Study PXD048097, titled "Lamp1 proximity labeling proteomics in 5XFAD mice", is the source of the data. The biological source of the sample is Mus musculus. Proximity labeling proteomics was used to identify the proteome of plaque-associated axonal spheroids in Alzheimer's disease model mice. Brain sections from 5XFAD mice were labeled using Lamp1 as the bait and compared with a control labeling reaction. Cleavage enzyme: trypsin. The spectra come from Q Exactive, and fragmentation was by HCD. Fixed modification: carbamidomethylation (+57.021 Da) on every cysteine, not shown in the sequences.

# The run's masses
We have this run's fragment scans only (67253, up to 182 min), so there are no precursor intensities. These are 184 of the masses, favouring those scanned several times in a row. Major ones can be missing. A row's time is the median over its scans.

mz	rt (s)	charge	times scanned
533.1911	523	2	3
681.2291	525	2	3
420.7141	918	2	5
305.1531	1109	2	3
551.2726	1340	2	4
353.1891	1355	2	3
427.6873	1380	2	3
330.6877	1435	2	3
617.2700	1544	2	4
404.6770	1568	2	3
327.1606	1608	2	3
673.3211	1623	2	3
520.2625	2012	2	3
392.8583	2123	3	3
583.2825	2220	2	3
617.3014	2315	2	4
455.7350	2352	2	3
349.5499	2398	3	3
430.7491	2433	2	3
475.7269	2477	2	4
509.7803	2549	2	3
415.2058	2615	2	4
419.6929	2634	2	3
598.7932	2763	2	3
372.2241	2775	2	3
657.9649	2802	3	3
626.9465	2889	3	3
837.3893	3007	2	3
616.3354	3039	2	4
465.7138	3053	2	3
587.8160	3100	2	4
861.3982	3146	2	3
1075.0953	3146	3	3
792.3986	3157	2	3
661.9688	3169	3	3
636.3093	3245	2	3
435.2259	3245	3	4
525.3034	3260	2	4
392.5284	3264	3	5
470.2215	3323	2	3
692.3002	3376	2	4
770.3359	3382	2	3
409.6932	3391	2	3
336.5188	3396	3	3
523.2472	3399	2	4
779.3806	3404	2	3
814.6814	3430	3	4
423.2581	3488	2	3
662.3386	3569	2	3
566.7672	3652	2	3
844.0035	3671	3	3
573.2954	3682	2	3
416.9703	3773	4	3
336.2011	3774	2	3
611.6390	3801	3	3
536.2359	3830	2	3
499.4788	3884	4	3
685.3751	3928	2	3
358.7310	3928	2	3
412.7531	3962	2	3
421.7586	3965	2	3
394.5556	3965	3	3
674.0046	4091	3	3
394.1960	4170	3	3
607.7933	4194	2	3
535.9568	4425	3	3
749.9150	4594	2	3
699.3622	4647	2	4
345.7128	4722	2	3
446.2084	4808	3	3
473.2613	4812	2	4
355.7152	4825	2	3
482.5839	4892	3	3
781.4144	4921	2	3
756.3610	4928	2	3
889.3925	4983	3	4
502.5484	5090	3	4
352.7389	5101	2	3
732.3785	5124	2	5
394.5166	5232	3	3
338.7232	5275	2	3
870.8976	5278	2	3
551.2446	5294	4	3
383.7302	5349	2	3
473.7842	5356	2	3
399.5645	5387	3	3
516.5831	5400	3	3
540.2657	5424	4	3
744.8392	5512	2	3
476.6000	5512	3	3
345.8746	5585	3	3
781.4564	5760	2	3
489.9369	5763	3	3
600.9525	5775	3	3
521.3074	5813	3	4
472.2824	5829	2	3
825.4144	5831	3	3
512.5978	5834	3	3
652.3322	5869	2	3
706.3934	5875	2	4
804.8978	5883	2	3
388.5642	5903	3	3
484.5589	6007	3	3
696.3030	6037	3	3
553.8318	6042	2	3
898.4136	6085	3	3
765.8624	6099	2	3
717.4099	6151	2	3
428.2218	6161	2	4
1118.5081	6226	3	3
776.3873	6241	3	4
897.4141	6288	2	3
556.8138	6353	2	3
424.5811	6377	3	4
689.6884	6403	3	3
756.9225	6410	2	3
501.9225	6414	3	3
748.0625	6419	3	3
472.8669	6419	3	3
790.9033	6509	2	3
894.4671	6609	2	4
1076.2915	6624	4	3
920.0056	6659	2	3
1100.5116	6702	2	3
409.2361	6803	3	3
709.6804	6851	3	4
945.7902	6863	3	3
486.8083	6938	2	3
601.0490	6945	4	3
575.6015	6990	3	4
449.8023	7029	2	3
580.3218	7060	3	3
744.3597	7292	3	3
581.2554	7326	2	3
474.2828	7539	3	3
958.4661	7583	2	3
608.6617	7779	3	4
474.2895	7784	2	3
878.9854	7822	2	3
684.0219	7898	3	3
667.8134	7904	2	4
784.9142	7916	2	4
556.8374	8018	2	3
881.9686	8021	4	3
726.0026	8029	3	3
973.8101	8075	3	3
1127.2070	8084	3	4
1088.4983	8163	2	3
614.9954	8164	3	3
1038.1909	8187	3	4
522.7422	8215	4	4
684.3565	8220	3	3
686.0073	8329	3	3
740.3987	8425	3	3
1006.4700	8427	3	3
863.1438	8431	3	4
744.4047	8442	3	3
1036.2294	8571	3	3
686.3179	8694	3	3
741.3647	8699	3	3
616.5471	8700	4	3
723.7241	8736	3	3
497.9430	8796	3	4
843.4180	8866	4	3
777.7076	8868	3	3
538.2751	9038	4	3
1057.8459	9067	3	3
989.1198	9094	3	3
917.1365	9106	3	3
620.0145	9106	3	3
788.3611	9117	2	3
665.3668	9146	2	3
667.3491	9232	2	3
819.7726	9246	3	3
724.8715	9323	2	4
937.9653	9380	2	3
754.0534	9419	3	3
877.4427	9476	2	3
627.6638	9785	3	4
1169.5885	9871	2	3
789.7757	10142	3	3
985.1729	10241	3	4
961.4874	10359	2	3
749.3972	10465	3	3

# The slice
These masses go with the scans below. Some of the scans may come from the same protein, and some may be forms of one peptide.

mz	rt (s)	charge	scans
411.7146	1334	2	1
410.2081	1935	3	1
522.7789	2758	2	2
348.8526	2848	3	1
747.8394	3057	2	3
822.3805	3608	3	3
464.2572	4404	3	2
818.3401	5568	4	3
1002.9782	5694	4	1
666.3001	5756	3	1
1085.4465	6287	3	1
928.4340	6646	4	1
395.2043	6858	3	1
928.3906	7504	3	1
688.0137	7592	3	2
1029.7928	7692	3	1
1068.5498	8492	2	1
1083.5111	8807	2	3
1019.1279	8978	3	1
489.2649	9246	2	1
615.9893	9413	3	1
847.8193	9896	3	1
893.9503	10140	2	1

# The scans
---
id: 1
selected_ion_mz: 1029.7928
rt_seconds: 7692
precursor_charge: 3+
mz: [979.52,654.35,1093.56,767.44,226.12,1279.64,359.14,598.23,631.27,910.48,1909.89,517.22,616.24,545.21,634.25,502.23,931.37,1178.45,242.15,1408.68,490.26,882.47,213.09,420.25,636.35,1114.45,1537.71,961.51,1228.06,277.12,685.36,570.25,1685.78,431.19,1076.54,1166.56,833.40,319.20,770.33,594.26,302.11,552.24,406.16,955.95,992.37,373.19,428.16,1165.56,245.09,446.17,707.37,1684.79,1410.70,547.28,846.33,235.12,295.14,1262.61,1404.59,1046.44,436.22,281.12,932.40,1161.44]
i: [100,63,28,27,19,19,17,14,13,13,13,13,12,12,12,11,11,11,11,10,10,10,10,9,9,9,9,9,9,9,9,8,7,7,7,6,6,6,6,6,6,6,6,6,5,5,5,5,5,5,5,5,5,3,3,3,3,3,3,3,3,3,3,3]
Peptide call: STSGPGM[+15.9949]PM[+15.9949]NWPQFEEWNPDLPHTTAK
Posterior probability: 99%
Interpreted peaks:
PD internal: 213.09
PQ internal: 226.12
PH internal: 235.12
M[+15.9949]P internal: 245.09
FE internal: 277.12
PGM[+15.9949] internal: 302.11
y3: 319.20
PM[+15.9949]N internal: 359.14
PQF internal: 373.19
FEE internal: 406.16
y4: 420.25
y9²⁺: 490.26
PQFE internal: 502.23
PM[+15.9949]NW internal: 545.21
y10²⁺: 547.28
b7-CH4SO: 570.25
b7-H2O: 616.24
PQFEE internal: 631.27
b7: 634.25
y6-H2O: 636.35
y6: 654.35
y7: 767.44
PM[+15.9949]NWPQ internal: 770.33
y8: 882.47
y9-H2O: 961.51
y9: 979.52
b10: 992.37
y10: 1093.56
b11-CH4SO: 1114.45
b11: 1178.45
y11-NH3: 1262.61
y11: 1279.64
y12: 1408.68
y13: 1537.71
y14: 1684.79
y14 M+1: 1685.78
y16: 1909.89

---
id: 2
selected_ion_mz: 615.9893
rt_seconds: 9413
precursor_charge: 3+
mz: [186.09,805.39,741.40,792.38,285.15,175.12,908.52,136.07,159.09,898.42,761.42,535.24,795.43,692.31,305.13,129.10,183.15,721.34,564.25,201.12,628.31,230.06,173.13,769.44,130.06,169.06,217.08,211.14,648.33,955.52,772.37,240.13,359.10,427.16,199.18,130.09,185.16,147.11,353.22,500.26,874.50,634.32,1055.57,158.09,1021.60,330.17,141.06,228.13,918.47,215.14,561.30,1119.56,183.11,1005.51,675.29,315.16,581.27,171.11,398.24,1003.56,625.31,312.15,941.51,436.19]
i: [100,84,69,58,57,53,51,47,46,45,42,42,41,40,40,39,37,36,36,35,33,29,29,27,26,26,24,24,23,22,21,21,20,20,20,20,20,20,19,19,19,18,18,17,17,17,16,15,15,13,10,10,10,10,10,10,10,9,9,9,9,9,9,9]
Peptide call: ANVISELNSILQQM[+15.9949]NR
Posterior probability: 99%
Interpreted peaks:
a2: 158.09
b2-NH3: 169.06
y1: 175.12
b2: 186.09
b3: 285.15
ISE-H2O internal: 312.15
LNS internal: 315.16
ISE internal: 330.17
b4: 398.24
y3: 436.19
y4: 564.25
y5-CH4SO: 628.31
y5-NH3: 675.29
y5: 692.31
y6-CH4SO: 741.40
y6: 805.39
y7: 918.47
y8-CH4SO: 941.51
y8: 1005.51

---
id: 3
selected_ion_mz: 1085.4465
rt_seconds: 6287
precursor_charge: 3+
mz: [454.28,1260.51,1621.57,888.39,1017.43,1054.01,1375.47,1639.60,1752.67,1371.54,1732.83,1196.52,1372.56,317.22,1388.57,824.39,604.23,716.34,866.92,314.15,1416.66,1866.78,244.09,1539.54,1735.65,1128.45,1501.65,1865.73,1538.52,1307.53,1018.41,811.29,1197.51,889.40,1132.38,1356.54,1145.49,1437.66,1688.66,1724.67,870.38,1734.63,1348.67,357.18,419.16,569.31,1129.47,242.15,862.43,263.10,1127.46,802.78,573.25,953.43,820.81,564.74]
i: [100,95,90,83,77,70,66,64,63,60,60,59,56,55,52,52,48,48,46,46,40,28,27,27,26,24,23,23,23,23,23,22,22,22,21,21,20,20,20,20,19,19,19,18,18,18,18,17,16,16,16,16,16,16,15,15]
Peptide call: QEFDTMEDHAGDYTLLQDQEGDM[+15.9949]DHGLK
Posterior probability: 90%
Interpreted peaks:
LQ internal: 242.15
QD internal: 244.09
FD internal: 263.10
y3: 317.22
LQD internal: 357.18
y4: 454.28
y10-NH3²⁺: 564.74
y5: 569.31
y10²⁺: 573.25
b5-NH3: 604.23
y6: 716.34
b14²⁺: 820.81
y8-CH4SO: 824.39
y8-H2O: 870.38
y8: 888.39
y9-CH4SO: 953.43
y9: 1017.43
y10-NH3: 1128.45
y10: 1145.49
y11-CH4SO: 1196.52
y11: 1260.51
y12-NH3: 1371.54
y12: 1388.57
y13-CH4SO: 1437.66
y13: 1501.65
b16: 1866.78

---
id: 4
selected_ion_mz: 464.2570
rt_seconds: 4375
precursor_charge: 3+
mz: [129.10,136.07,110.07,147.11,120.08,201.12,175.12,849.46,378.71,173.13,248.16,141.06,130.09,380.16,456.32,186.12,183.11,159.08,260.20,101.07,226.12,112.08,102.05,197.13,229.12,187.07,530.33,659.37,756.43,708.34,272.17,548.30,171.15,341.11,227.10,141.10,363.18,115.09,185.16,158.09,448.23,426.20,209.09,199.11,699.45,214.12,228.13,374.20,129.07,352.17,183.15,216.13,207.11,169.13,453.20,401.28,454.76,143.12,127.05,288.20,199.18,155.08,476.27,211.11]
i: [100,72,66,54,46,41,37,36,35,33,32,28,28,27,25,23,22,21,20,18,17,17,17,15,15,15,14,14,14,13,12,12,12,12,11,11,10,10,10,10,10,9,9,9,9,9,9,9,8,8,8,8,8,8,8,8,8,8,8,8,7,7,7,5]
Peptide call: ADLNKPLYIDTK
Posterior probability: 99%
Interpreted peaks:
y1-H2O: 129.10
y1-NH3: 130.09
Imm-Y: 136.07
y1: 147.11
a2: 159.08
b2: 187.07
y2: 248.16
y3: 363.18
PLY internal: 374.20
y4: 476.27
y7: 849.46

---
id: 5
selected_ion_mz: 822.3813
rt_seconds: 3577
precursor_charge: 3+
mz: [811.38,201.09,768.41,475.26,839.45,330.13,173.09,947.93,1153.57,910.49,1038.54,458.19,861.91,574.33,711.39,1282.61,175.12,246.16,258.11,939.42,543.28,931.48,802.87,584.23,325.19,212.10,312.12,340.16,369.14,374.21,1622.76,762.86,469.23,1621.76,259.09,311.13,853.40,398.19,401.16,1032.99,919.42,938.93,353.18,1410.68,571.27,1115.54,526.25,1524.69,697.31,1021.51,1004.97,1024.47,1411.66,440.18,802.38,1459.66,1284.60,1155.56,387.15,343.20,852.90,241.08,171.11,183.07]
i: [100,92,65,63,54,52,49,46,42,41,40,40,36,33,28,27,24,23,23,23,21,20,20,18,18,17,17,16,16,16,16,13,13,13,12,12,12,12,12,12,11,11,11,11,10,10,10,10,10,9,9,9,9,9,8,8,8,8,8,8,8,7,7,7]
Peptide call: AEEAGIGDTPNQEDQAAGHVTQAR
Posterior probability: 99%
Interpreted peaks:
GI internal: 171.11
a2: 173.09
y1: 175.12
b2-H2O: 183.07
b2: 201.09
PN internal: 212.10
EE-H2O internal: 241.08
y2: 246.16
QE internal: 258.11
EE internal: 259.09
b3-H2O: 312.12
b3: 330.13
PNQ internal: 340.16
y3: 374.21
EEAG internal: 387.15
b4: 401.16
b5-H2O: 440.18
b5: 458.19
y4: 475.26
a6: 543.28
b6: 571.27
y5: 574.33
PNQED internal: 584.23
y6: 711.39
y14²⁺: 762.86
y7: 768.41
y15-H2O²⁺: 802.38
y15-NH3²⁺: 802.87
y15²⁺: 811.38
y8: 839.45
y16-H2O²⁺: 852.90
y16-NH3²⁺: 853.40
y16²⁺: 861.91
y9: 910.49
y17²⁺: 919.42
y18-H2O²⁺: 938.93
y18-NH3²⁺: 939.42
y18²⁺: 947.93
y10-NH3: 1021.51
y20-NH3²⁺: 1024.47
y20²⁺: 1032.99
y10: 1038.54
y11: 1153.57
y12: 1282.61
y13: 1410.68
y15: 1621.76
y15 M+1: 1622.76

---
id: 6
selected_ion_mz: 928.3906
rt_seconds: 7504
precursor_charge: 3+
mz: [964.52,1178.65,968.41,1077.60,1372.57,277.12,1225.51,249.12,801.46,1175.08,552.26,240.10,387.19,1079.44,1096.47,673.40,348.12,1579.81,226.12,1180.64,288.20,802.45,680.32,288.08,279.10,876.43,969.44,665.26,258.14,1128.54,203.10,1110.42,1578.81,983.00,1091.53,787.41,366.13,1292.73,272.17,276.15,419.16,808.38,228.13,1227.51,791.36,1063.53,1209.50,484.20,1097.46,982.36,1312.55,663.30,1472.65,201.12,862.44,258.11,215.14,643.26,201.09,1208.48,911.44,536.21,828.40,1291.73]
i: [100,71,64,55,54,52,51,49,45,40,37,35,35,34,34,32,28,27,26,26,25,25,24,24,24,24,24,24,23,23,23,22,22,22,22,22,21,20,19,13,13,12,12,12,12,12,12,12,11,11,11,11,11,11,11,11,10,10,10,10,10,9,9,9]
Peptide call: TTPQYM[+15.9949]EGMEQVFEQCQQFEEK
Posterior probability: 55%
Lower-ranked matches: TTPQYMEGM[+15.9949]EQVFEQCQQFEEK (35%)
Localization is not certain.
Interpreted peaks under the best match:
b2: 203.10
y2-H2O: 258.14
y2: 276.15
y3-H2O: 387.19
PQYM[+15.9949] internal: 536.21
y4: 552.26
y5-NH3: 663.30
y5: 680.32
y6: 808.38
y7: 968.41
y8-NH3: 1079.44
y8: 1096.47
y9-NH3: 1208.48
y9-NH3 M+1: 1209.50
y9: 1225.51
y10: 1372.57
Further peaks fit a co-eluting peptide: FEDGDLTLYQSNAILR, charge 2, m/z 927.97; its peaks: b2 277.12, y2 288.20, y6 673.40, y7 801.46, y8 964.52, y9 1077.60, y10 1178.65, y11 1291.73, y14 1578.81

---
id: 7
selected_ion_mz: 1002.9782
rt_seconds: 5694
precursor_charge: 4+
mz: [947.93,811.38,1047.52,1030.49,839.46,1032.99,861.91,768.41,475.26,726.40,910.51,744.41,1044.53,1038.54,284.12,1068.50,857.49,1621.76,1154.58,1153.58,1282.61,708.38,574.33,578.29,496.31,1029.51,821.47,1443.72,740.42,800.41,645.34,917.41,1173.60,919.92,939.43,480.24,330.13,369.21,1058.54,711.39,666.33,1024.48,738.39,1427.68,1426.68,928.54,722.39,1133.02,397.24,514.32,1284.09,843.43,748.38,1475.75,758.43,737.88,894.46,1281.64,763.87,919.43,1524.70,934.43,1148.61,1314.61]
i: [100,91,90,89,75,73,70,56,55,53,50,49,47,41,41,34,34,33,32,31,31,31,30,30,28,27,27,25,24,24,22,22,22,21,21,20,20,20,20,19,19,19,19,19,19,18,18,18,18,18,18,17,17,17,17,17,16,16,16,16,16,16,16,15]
Against scan 5, this peptide measures about 1543.76 Da heavier. The peaks in common include scan 5's y11, y12, y15, y15²⁺, y16²⁺, y17²⁺, y18²⁺ and y20²⁺.
Peptide call: QAAAQPHTEIPEGITAEEAGIGDTPNQEDQAAGHVTQAR
Posterior probability: 99%
Interpreted peaks:
PEG internal: 284.12
AEE internal: 330.13
y4: 475.26
y5: 574.33
PHTEI internal: 578.29
y6: 711.39
y7: 768.41
y15²⁺: 811.38
y16²⁺: 861.91
b9-NH3: 917.41
y17²⁺: 919.43
y17²⁺ M+1: 919.92
b9: 934.43
y18-NH3²⁺: 939.43
y18²⁺: 947.93
y20-NH3²⁺: 1024.48
b10-H2O: 1029.51
b10-NH3: 1030.49
y20²⁺: 1032.99
y10: 1038.54
b10: 1047.52
y21²⁺: 1068.50
y22²⁺: 1133.02
y11: 1153.58
y11 M+1: 1154.58
y12: 1282.61
b14-NH3: 1426.68
b14-NH3 M+1: 1427.68
b14: 1443.72
y14: 1524.70
y15: 1621.76

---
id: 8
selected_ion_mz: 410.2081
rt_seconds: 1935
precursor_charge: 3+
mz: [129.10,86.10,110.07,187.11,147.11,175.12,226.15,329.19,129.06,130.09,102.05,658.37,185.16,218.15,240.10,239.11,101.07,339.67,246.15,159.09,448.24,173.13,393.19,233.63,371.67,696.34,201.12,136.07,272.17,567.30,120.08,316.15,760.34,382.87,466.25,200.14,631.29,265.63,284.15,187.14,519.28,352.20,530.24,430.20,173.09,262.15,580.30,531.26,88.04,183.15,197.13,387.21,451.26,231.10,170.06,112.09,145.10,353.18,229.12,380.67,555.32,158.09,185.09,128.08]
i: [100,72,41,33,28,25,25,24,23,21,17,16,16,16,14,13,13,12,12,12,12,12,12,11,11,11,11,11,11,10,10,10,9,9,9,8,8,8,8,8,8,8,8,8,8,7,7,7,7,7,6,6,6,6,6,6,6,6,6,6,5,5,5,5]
Peptide call: QQLVETHM[+15.9949]AR
Posterior probability: 99%
Interpreted peaks:
Imm-L/I: 86.10
a1: 101.07
Imm-E: 102.05
Imm-H: 110.07
Imm-R-NH3: 112.09
y1-NH3: 158.09
y1: 175.12
y4-CH4SO²⁺: 233.63
b2-H2O: 239.11
b2-NH3: 240.10
y2: 246.15
y4²⁺: 265.63
y5-CH4SO²⁺: 284.15
y5²⁺: 316.15
y3-CH4SO: 329.19
b3-H2O: 352.20
b3-NH3: 353.18
y6-H2O²⁺: 371.67
y6²⁺: 380.67
y3: 393.19
y7²⁺: 430.20
b4-H2O: 451.26
y4-CH4SO: 466.25
y4: 530.24
y5-CH4SO: 567.30
b5-H2O: 580.30
y5: 631.29
y6: 760.34

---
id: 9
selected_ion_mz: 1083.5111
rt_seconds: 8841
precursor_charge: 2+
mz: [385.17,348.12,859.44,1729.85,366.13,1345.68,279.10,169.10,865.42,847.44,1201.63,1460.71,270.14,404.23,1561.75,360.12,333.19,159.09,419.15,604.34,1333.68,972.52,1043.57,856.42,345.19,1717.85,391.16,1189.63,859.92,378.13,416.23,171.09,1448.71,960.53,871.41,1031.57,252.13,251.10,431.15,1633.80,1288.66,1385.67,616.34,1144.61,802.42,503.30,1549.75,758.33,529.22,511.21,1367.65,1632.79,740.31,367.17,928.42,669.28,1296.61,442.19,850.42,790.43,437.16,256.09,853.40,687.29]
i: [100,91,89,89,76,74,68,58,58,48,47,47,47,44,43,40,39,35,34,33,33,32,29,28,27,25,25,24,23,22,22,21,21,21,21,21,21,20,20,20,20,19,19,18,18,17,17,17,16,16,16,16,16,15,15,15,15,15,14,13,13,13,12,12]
Peptide call: SPYCITKFGIEAFSDCLR isolated at M+2
Posterior probability: 25%
Lower-ranked matches: MEASLSEVSEAGASNPSLQEK isolated at M+2 (20%); something else (55%)
Another sequence also explains some of the peaks.
Interpreted peaks under the best match:
b7: 850.42
b11: 1296.61
b12: 1367.65

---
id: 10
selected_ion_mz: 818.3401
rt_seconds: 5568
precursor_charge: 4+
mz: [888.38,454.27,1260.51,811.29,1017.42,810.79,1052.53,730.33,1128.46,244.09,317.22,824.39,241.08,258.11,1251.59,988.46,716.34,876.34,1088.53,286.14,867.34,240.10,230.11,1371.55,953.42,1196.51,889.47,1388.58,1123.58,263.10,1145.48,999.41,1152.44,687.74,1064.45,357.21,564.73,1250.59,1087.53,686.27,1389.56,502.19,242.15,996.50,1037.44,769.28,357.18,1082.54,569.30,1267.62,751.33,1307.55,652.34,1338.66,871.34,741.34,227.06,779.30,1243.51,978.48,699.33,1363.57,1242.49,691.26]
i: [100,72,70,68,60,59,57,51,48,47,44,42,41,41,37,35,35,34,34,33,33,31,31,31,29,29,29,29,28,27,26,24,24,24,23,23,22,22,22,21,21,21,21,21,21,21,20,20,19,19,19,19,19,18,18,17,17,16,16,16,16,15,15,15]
Compared with scan 3, the neutral mass is about 16.01 Da heavier. Recurring here: that scan's y4, y5, y6, y8, y9, y10, y11 and y12.
Peptide call: QEFDTM[+15.9949]EDHAGDYTLLQDQEGDM[+15.9949]DHGLK
Posterior probability: 90%
Interpreted peaks:
a2: 230.11
b2-H2O: 240.10
b2-NH3: 241.08
LQ internal: 242.15
QD internal: 244.09
b2: 258.11
FD internal: 263.10
y3: 317.22
LQD internal: 357.18
y4: 454.27
b4-H2O: 502.19
y10-NH3²⁺: 564.73
y5: 569.30
y6-CH4SO: 652.34
b12-H2O²⁺: 687.74
y6: 716.34
y13²⁺: 751.33
b13-H2O²⁺: 769.28
y8-CH4SO: 824.39
b15-H2O²⁺: 876.34
y8: 888.38
y9-H2O: 999.41
y9: 1017.42
y10-NH3: 1128.46
y10: 1145.48
y11-CH4SO: 1196.51
y11-H2O: 1242.49
y11-H2O M+1: 1243.51
y11: 1260.51
y12-NH3: 1371.55
y12: 1388.58

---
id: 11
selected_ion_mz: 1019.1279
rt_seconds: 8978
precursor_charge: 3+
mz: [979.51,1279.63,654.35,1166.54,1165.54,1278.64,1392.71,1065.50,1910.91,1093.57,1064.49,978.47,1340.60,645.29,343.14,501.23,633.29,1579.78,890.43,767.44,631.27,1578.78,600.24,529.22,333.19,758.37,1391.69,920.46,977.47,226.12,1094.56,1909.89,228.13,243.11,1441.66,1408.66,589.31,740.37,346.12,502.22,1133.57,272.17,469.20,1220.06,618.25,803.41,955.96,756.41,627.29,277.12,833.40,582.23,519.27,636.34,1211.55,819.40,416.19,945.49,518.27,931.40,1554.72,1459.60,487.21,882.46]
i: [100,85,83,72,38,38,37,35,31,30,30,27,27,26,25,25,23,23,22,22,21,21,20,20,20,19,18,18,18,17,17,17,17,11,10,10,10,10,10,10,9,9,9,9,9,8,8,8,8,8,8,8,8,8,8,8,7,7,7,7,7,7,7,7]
Against scan 1, this peptide measures about 31.99 Da lighter. Shared peaks include scan 1's y6, y7, y8, y9, y10, y11, y12 and y16.
Peptide call: STSGPGMPMNWPQFEEWNPDLPHTTAK
Posterior probability: 90%
Interpreted peaks:
PMN internal: 343.14
b6-H2O: 469.20
b6: 487.21
PQFE internal: 502.22
PMNW internal: 529.22
b7-H2O: 600.24
b7: 618.25
PQFEE internal: 631.27
y6-H2O: 636.34
y6: 654.35
y7: 767.44
y8: 882.46
y9: 979.51
y10: 1093.57
y11: 1279.63
y12: 1408.66
y16: 1909.89

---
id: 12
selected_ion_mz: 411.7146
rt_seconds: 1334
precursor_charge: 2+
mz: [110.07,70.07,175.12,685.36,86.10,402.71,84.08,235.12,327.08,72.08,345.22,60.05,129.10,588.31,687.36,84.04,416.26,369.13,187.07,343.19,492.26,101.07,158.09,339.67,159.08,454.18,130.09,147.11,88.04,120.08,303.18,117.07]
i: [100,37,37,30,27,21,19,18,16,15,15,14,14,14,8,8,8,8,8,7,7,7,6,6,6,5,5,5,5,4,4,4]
Peptide call: HPGDLQR
Posterior probability: 99%
Interpreted peaks:
Imm-P: 70.07
Imm-Q-NH3: 84.04
Imm-L/I: 86.10
Imm-D: 88.04
Imm-Q: 101.07
Imm-H: 110.07
y1-NH3: 158.09
y1: 175.12
b2: 235.12
y2: 303.18
y6²⁺: 343.19
prec-H2O²⁺: 402.71
y3: 416.26
y5: 588.31
y6: 685.36

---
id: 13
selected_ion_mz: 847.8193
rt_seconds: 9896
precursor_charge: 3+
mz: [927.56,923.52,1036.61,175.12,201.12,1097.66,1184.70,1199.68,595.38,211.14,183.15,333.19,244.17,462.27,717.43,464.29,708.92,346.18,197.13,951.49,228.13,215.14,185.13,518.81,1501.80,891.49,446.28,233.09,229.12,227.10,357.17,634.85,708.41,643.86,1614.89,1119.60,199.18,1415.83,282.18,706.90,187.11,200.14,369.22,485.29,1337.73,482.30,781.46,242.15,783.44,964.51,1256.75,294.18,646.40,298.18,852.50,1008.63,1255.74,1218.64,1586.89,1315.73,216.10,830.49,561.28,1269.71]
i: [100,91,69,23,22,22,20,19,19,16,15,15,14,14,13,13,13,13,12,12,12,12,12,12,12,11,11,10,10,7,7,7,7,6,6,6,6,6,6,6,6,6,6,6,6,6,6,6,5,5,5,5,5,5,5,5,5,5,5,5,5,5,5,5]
Peptide call: AASVRPVLEIYSASGLPLASLLWK
Posterior probability: 99%
Interpreted peaks:
LP-CO internal: 183.15
LA internal: 185.13
SV internal: 187.11
PV internal: 197.13
SL internal: 201.12
LP internal: 211.14
ASG internal: 216.10
PLA internal: 282.18
y2: 333.19
y3: 446.28
b9²⁺: 462.27
y8²⁺: 464.29
PLASL internal: 482.30
b5: 485.29
b10²⁺: 518.81
PLASLL internal: 595.38
b12-H2O²⁺: 634.85
b12²⁺: 643.86
y5: 646.40
y6: 717.43
b9: 923.52
y8: 927.56
b10: 1036.61
y10: 1097.66
y11: 1184.70
b11: 1199.68
y12: 1255.74
y12 M+1: 1256.75
b12-NH3: 1269.71
b15: 1501.80
a16: 1586.89
b16: 1614.89

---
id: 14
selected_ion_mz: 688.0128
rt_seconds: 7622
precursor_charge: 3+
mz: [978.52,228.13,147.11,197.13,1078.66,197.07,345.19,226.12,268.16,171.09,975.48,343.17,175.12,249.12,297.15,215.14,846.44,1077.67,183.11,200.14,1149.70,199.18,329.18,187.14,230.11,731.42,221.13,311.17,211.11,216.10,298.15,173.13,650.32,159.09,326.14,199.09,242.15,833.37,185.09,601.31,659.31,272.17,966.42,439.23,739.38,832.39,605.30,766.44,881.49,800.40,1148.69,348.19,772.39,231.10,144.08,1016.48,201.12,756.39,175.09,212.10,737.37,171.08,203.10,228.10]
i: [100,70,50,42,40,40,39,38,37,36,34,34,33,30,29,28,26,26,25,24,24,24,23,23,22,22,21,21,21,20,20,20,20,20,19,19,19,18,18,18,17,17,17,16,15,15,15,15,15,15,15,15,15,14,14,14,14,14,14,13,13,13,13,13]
Peptide call: no peptide assigned

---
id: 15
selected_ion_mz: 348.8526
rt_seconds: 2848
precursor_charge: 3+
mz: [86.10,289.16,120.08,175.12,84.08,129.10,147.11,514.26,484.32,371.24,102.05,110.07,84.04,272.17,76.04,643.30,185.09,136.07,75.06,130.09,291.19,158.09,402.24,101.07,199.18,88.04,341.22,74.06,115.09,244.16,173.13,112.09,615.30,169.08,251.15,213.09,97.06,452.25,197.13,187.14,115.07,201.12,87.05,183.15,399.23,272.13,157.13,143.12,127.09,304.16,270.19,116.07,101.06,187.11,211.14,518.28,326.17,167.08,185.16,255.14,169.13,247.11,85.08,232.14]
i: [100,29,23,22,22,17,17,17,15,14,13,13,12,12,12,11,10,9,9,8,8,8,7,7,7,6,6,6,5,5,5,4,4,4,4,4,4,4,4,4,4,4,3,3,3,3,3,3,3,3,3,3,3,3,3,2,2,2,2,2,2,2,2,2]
Peptide call: RLEDELGGR
Posterior probability: 99%
Interpreted peaks:
Imm-E-H2O: 84.04
Imm-L/I: 86.10
Imm-D: 88.04
Imm-E: 102.05
Imm-R-NH3: 112.09
b2-NH3²⁺: 127.09
y1-NH3: 158.09
y1: 175.12
y2: 232.14
b2: 270.19
y3-NH3: 272.13
y3: 289.16
a3: 371.24
b3: 399.23
y4: 402.24
b4: 514.26
a5: 615.30
b5: 643.30

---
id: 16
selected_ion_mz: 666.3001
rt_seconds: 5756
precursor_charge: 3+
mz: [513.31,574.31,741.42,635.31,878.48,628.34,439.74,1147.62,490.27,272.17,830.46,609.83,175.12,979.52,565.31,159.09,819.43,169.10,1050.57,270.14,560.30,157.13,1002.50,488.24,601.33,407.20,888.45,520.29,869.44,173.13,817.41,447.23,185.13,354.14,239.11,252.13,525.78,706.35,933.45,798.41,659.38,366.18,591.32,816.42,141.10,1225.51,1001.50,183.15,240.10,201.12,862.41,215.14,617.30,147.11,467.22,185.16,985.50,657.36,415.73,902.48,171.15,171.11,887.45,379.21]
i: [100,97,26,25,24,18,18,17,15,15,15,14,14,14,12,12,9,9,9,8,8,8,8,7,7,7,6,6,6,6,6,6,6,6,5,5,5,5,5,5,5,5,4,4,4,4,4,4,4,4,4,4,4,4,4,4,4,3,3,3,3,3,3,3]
Peptide call: EQNYSDDVLANM[+15.9949]ISEPR
Posterior probability: 90%
Interpreted peaks:
y1: 175.12
b2-H2O: 240.10
y2: 272.17
b3-H2O: 354.14
y6-NH3²⁺: 366.18
y8²⁺: 467.22
y4: 488.24
y5: 601.33
y7-CH4SO: 798.41
y7: 862.41
y8-CH4SO: 869.44
y8: 933.45

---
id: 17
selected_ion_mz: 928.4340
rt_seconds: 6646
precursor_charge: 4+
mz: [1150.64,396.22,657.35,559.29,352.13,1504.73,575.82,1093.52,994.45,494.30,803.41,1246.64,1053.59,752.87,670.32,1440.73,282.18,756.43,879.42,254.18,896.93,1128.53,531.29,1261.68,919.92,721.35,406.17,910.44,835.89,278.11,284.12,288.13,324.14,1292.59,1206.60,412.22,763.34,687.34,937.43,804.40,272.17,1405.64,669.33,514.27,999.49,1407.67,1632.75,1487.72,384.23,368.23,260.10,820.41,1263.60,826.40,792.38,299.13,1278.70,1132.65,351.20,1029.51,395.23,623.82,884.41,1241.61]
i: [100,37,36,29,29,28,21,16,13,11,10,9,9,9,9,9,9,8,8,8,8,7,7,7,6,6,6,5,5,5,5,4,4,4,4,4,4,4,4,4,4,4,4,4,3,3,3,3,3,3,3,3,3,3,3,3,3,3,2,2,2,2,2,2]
Peptide call: VSAETQASQPEGPGTGPM[+15.9949]EEGHEAAPEFTFHVEIK
Posterior probability: 60%
Lower-ranked matches: something else (40%)
Interpreted peaks:
y10²⁺: 623.82
b7-H2O: 669.33
b7-NH3: 670.32
b7: 687.34
b9-H2O: 884.41
b10: 999.49
b11: 1128.53
y10: 1246.64
y23²⁺: 1263.60

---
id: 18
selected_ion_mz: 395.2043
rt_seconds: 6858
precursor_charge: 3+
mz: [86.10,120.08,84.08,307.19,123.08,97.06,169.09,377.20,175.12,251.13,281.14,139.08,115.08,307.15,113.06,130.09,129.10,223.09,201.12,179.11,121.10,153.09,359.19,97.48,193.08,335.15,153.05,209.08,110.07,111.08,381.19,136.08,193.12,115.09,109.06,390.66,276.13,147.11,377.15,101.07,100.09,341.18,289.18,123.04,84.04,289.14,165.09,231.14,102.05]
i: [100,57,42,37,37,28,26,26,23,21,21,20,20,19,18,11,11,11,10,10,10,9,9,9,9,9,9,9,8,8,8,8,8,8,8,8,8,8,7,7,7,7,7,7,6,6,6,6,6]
Peptide call: unknown

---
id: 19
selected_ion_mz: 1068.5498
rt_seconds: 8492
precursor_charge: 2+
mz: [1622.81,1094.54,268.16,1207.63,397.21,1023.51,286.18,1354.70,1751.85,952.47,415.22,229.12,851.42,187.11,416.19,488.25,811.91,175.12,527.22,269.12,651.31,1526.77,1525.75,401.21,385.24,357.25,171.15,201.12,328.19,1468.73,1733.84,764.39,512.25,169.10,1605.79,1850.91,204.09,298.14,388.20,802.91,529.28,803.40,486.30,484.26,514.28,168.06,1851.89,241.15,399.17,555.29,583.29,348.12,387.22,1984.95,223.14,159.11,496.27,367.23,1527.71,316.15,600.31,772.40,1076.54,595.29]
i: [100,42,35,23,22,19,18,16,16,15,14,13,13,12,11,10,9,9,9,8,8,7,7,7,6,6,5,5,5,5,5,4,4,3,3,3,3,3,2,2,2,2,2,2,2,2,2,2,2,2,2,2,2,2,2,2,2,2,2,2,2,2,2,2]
Peptide call: VSVVEPGNFIAATSLYSPER
Posterior probability: 99%
Interpreted peaks:
a2: 159.11
b2-H2O: 169.10
y1: 175.12
b2: 187.11
SL internal: 201.12
VE internal: 229.12
b3-H2O: 268.16
PGN internal: 269.12
b3: 286.18
VVE internal: 328.19
a4: 357.25
b4-H2O: 367.23
b4: 385.24
y3: 401.21
SVVE internal: 415.22
y4: 488.25
b5-H2O: 496.27
b5: 514.28
PGNFI internal: 529.28
PGNFIA internal: 600.31
y5: 651.31
y6: 764.39
y15-H2O²⁺: 802.91
y15-NH3²⁺: 803.40
y15²⁺: 811.91
y7: 851.42
y8: 952.47
y9: 1023.51
y10-H2O: 1076.54
y10: 1094.54
y11: 1207.63
y12: 1354.70
y13: 1468.73
y14: 1525.75
y14 M+1: 1526.77
y15-NH3: 1605.79
y15: 1622.81
y16-H2O: 1733.84
y16: 1751.85
y17: 1850.91

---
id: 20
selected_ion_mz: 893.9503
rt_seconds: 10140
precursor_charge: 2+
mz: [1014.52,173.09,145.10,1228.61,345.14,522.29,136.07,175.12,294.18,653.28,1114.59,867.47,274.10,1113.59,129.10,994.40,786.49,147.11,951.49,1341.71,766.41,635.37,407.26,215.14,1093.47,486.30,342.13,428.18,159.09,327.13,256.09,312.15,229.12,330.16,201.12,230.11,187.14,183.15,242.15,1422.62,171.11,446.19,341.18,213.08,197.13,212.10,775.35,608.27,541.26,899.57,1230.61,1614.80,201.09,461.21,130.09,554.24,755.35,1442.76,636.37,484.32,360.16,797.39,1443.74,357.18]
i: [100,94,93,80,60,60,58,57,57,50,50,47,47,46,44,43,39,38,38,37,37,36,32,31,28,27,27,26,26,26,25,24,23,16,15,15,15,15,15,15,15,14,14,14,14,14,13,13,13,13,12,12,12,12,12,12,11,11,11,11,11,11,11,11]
Peptide call: TAGDTLDVFTMIDIFK
Posterior probability: 99%
Interpreted peaks:
y1-H2O: 129.10
y1-NH3: 130.09
a2: 145.10
y1: 147.11
b2: 173.09
TL-CO internal: 187.14
TL-H2O internal: 197.13
LD-CO internal: 201.12
b3-H2O: 212.10
TL internal: 215.14
LD internal: 229.12
b3: 230.11
GDT-H2O internal: 256.09
GDT internal: 274.10
y2: 294.18
DTL-H2O internal: 312.15
b4-H2O: 327.13
DTL internal: 330.16
b4: 345.14
MID internal: 360.16
y3: 407.26
b5-H2O: 428.18
b5: 446.19
TMID internal: 461.21
y4: 522.29
b6-H2O: 541.26
y5: 635.37
b8-H2O: 755.35
y6: 766.41
y7: 867.47
y8: 1014.52
y9: 1113.59
y9 M+1: 1114.59
y10: 1228.61
y11: 1341.71
y12: 1442.76
y14: 1614.80

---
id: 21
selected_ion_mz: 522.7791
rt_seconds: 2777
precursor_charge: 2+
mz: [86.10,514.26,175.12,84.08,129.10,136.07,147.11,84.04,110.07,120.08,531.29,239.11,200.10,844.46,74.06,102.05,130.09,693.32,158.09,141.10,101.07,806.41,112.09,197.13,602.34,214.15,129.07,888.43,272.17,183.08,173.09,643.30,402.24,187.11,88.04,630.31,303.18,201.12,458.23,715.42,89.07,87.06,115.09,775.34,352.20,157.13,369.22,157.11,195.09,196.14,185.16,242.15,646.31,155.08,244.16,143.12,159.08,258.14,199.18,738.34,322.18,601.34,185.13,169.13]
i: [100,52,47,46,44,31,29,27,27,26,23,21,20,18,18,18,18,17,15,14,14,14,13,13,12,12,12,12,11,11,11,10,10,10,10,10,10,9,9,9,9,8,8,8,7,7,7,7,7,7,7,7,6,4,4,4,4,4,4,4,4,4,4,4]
The same neutral mass as scan 15, in a different charge state. Recurring here: that scan's b4, b5, y1 and y4.
Peptide call: RLEDELGGR
Posterior probability: 90%
Interpreted peaks:
Imm-E-H2O: 84.04
Imm-L/I: 86.10
Imm-D: 88.04
Imm-E: 102.05
Imm-R-NH3: 112.09
y1-H2O: 157.11
y1-NH3: 158.09
y1: 175.12
y4: 402.24
b4: 514.26
y5: 531.29
b5: 643.30
y6: 646.31
y7: 775.34
y8: 888.43

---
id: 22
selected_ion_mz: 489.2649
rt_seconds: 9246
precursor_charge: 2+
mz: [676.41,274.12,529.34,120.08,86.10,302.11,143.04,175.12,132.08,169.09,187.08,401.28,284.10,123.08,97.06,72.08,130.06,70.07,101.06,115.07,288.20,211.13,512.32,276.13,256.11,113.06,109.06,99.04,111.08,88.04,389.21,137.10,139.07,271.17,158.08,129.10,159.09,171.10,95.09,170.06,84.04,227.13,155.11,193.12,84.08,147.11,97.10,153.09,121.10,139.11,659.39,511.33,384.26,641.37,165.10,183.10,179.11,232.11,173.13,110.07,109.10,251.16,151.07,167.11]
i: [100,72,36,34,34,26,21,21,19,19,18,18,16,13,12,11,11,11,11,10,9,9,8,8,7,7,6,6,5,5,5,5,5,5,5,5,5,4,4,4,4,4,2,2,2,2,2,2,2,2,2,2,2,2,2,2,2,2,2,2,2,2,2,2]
Peptide call: DWFQLLR
Posterior probability: 99%
Interpreted peaks:
Imm-Q-NH3: 84.04
Imm-L/I: 86.10
a1: 88.04
Imm-F: 120.08
Imm-W: 159.09
y1: 175.12
y2-NH3: 271.17
a2: 274.12
FQ internal: 276.13
b2-H2O: 284.10
y2: 288.20
b2: 302.11
y3-NH3: 384.26
FQL internal: 389.21
y3: 401.28
y4-H2O: 511.33
y4-NH3: 512.32
y4: 529.34
y5-NH3: 659.39
y5: 676.41

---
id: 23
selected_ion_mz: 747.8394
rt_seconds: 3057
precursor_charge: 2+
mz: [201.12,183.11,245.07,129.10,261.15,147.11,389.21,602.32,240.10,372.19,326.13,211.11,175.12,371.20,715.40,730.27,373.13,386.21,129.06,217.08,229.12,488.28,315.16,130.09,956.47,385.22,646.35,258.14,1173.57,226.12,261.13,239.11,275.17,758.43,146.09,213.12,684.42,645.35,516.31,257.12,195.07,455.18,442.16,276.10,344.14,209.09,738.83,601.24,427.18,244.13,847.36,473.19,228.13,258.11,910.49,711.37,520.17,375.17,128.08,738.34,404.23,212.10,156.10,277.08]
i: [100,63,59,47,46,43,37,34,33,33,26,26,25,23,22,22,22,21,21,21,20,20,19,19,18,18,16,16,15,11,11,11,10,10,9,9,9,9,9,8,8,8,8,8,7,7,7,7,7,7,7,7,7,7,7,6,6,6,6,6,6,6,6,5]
Peptide call: KEAGDFYYMAGNK isolated at M+1
Posterior probability: 75%
Lower-ranked matches: something else (25%)
Interpreted peaks:
y1-H2O: 129.10
y1-NH3: 130.09
y1: 147.11
EAG-H2O internal: 240.10
y2-NH3: 244.13
EAG internal: 258.11
b2: 258.14
y2: 261.15
y4-H2O: 371.20
y4-NH3: 372.19
EAGD internal: 373.13
b4: 386.21
y4: 389.21
prec-H2O²⁺: 738.34
prec-NH3²⁺: 738.83

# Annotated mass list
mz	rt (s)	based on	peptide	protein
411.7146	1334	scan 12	HPGDLQR	Apba2
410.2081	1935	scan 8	QQLVETHM[+15.9949]AR	App
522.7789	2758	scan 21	RLEDELGGR	Vps16
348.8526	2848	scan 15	RLEDELGGR	Vps16
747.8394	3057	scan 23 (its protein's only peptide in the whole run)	KEAGDFYYMAGNK isolated at M+1 (uncertain)	Tcf20, if the peptide is right (rests on one peptide)
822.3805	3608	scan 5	AEEAGIGDTPNQEDQAAGHVTQAR	a variant or close relative of Mapt
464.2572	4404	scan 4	ADLNKPLYIDTK	Shank2
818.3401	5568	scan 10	QEFDTM[+15.9949]EDHAGDYTLLQDQEGDM[+15.9949]DHGLK	Mapt
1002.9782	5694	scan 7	QAAAQPHTEIPEGITAEEAGIGDTPNQEDQAAGHVTQAR	a variant or close relative of Mapt
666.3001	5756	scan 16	EQNYSDDVLANM[+15.9949]ISEPR	App
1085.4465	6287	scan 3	QEFDTMEDHAGDYTLLQDQEGDM[+15.9949]DHGLK	Mapt
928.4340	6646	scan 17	VSAETQASQPEGPGTGPM[+15.9949]EEGHEAAPEFTFHVEIK (uncertain)	Mapt, if the peptide is right
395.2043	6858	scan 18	not assigned	-
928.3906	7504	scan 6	TTPQYM[+15.9949]EGMEQVFEQCQQFEEK (site uncertain)	Pacsin1
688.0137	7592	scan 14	not assigned	-
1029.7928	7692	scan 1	STSGPGM[+15.9949]PM[+15.9949]NWPQFEEWNPDLPHTTAK	Pacsin1
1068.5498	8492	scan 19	VSVVEPGNFIAATSLYSPER	Bdh1
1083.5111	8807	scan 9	SPYCITKFGIEAFSDCLR isolated at M+2 (only a guess)	Bdh1, if the peptide is right
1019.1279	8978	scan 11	STSGPGMPMNWPQFEEWNPDLPHTTAK	Pacsin1
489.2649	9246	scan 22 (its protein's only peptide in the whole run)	DWFQLLR	Spock2 (rests on one peptide)
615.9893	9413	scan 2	ANVISELNSILQQM[+15.9949]NR	Shank2
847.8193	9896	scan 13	AASVRPVLEIYSASGLPLASLLWK	Vps16
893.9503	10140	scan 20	TAGDTLDVFTMIDIFK	Gpm6a

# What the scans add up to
- Scans 1, 6 and 11: 2 peptides of Protein kinase C and casein kinase substrate in neurons protein 1 (Pacsin1, Q61644). These scans cover residues 216-237 and 286-312 of its 441 residues.
- Scans 2 and 4: 2 peptides of SH3 and multiple ankyrin repeat domains protein 2 (Shank2, Q80Z38). These scans cover residues 866-877 and 1246-1261 of its 1476 residues.
- Scans 3, 5, 7 and 10: 3 peptides of Microtubule-associated protein tau (Mapt, P10637) or of its close relatives. Scan 17 may belong here too.
- Scans 8 and 16: 2 peptides of Amyloid-beta precursor protein (App, P12023). These scans cover residues 451-460 and 569-585 of its 770 residues.
- Scans 13, 15 and 21: 2 peptides of Vacuolar protein sorting-associated protein 16 homolog (Vps16, Q920Q4). These scans cover residues 59-82 and 682-690 of its 839 residues.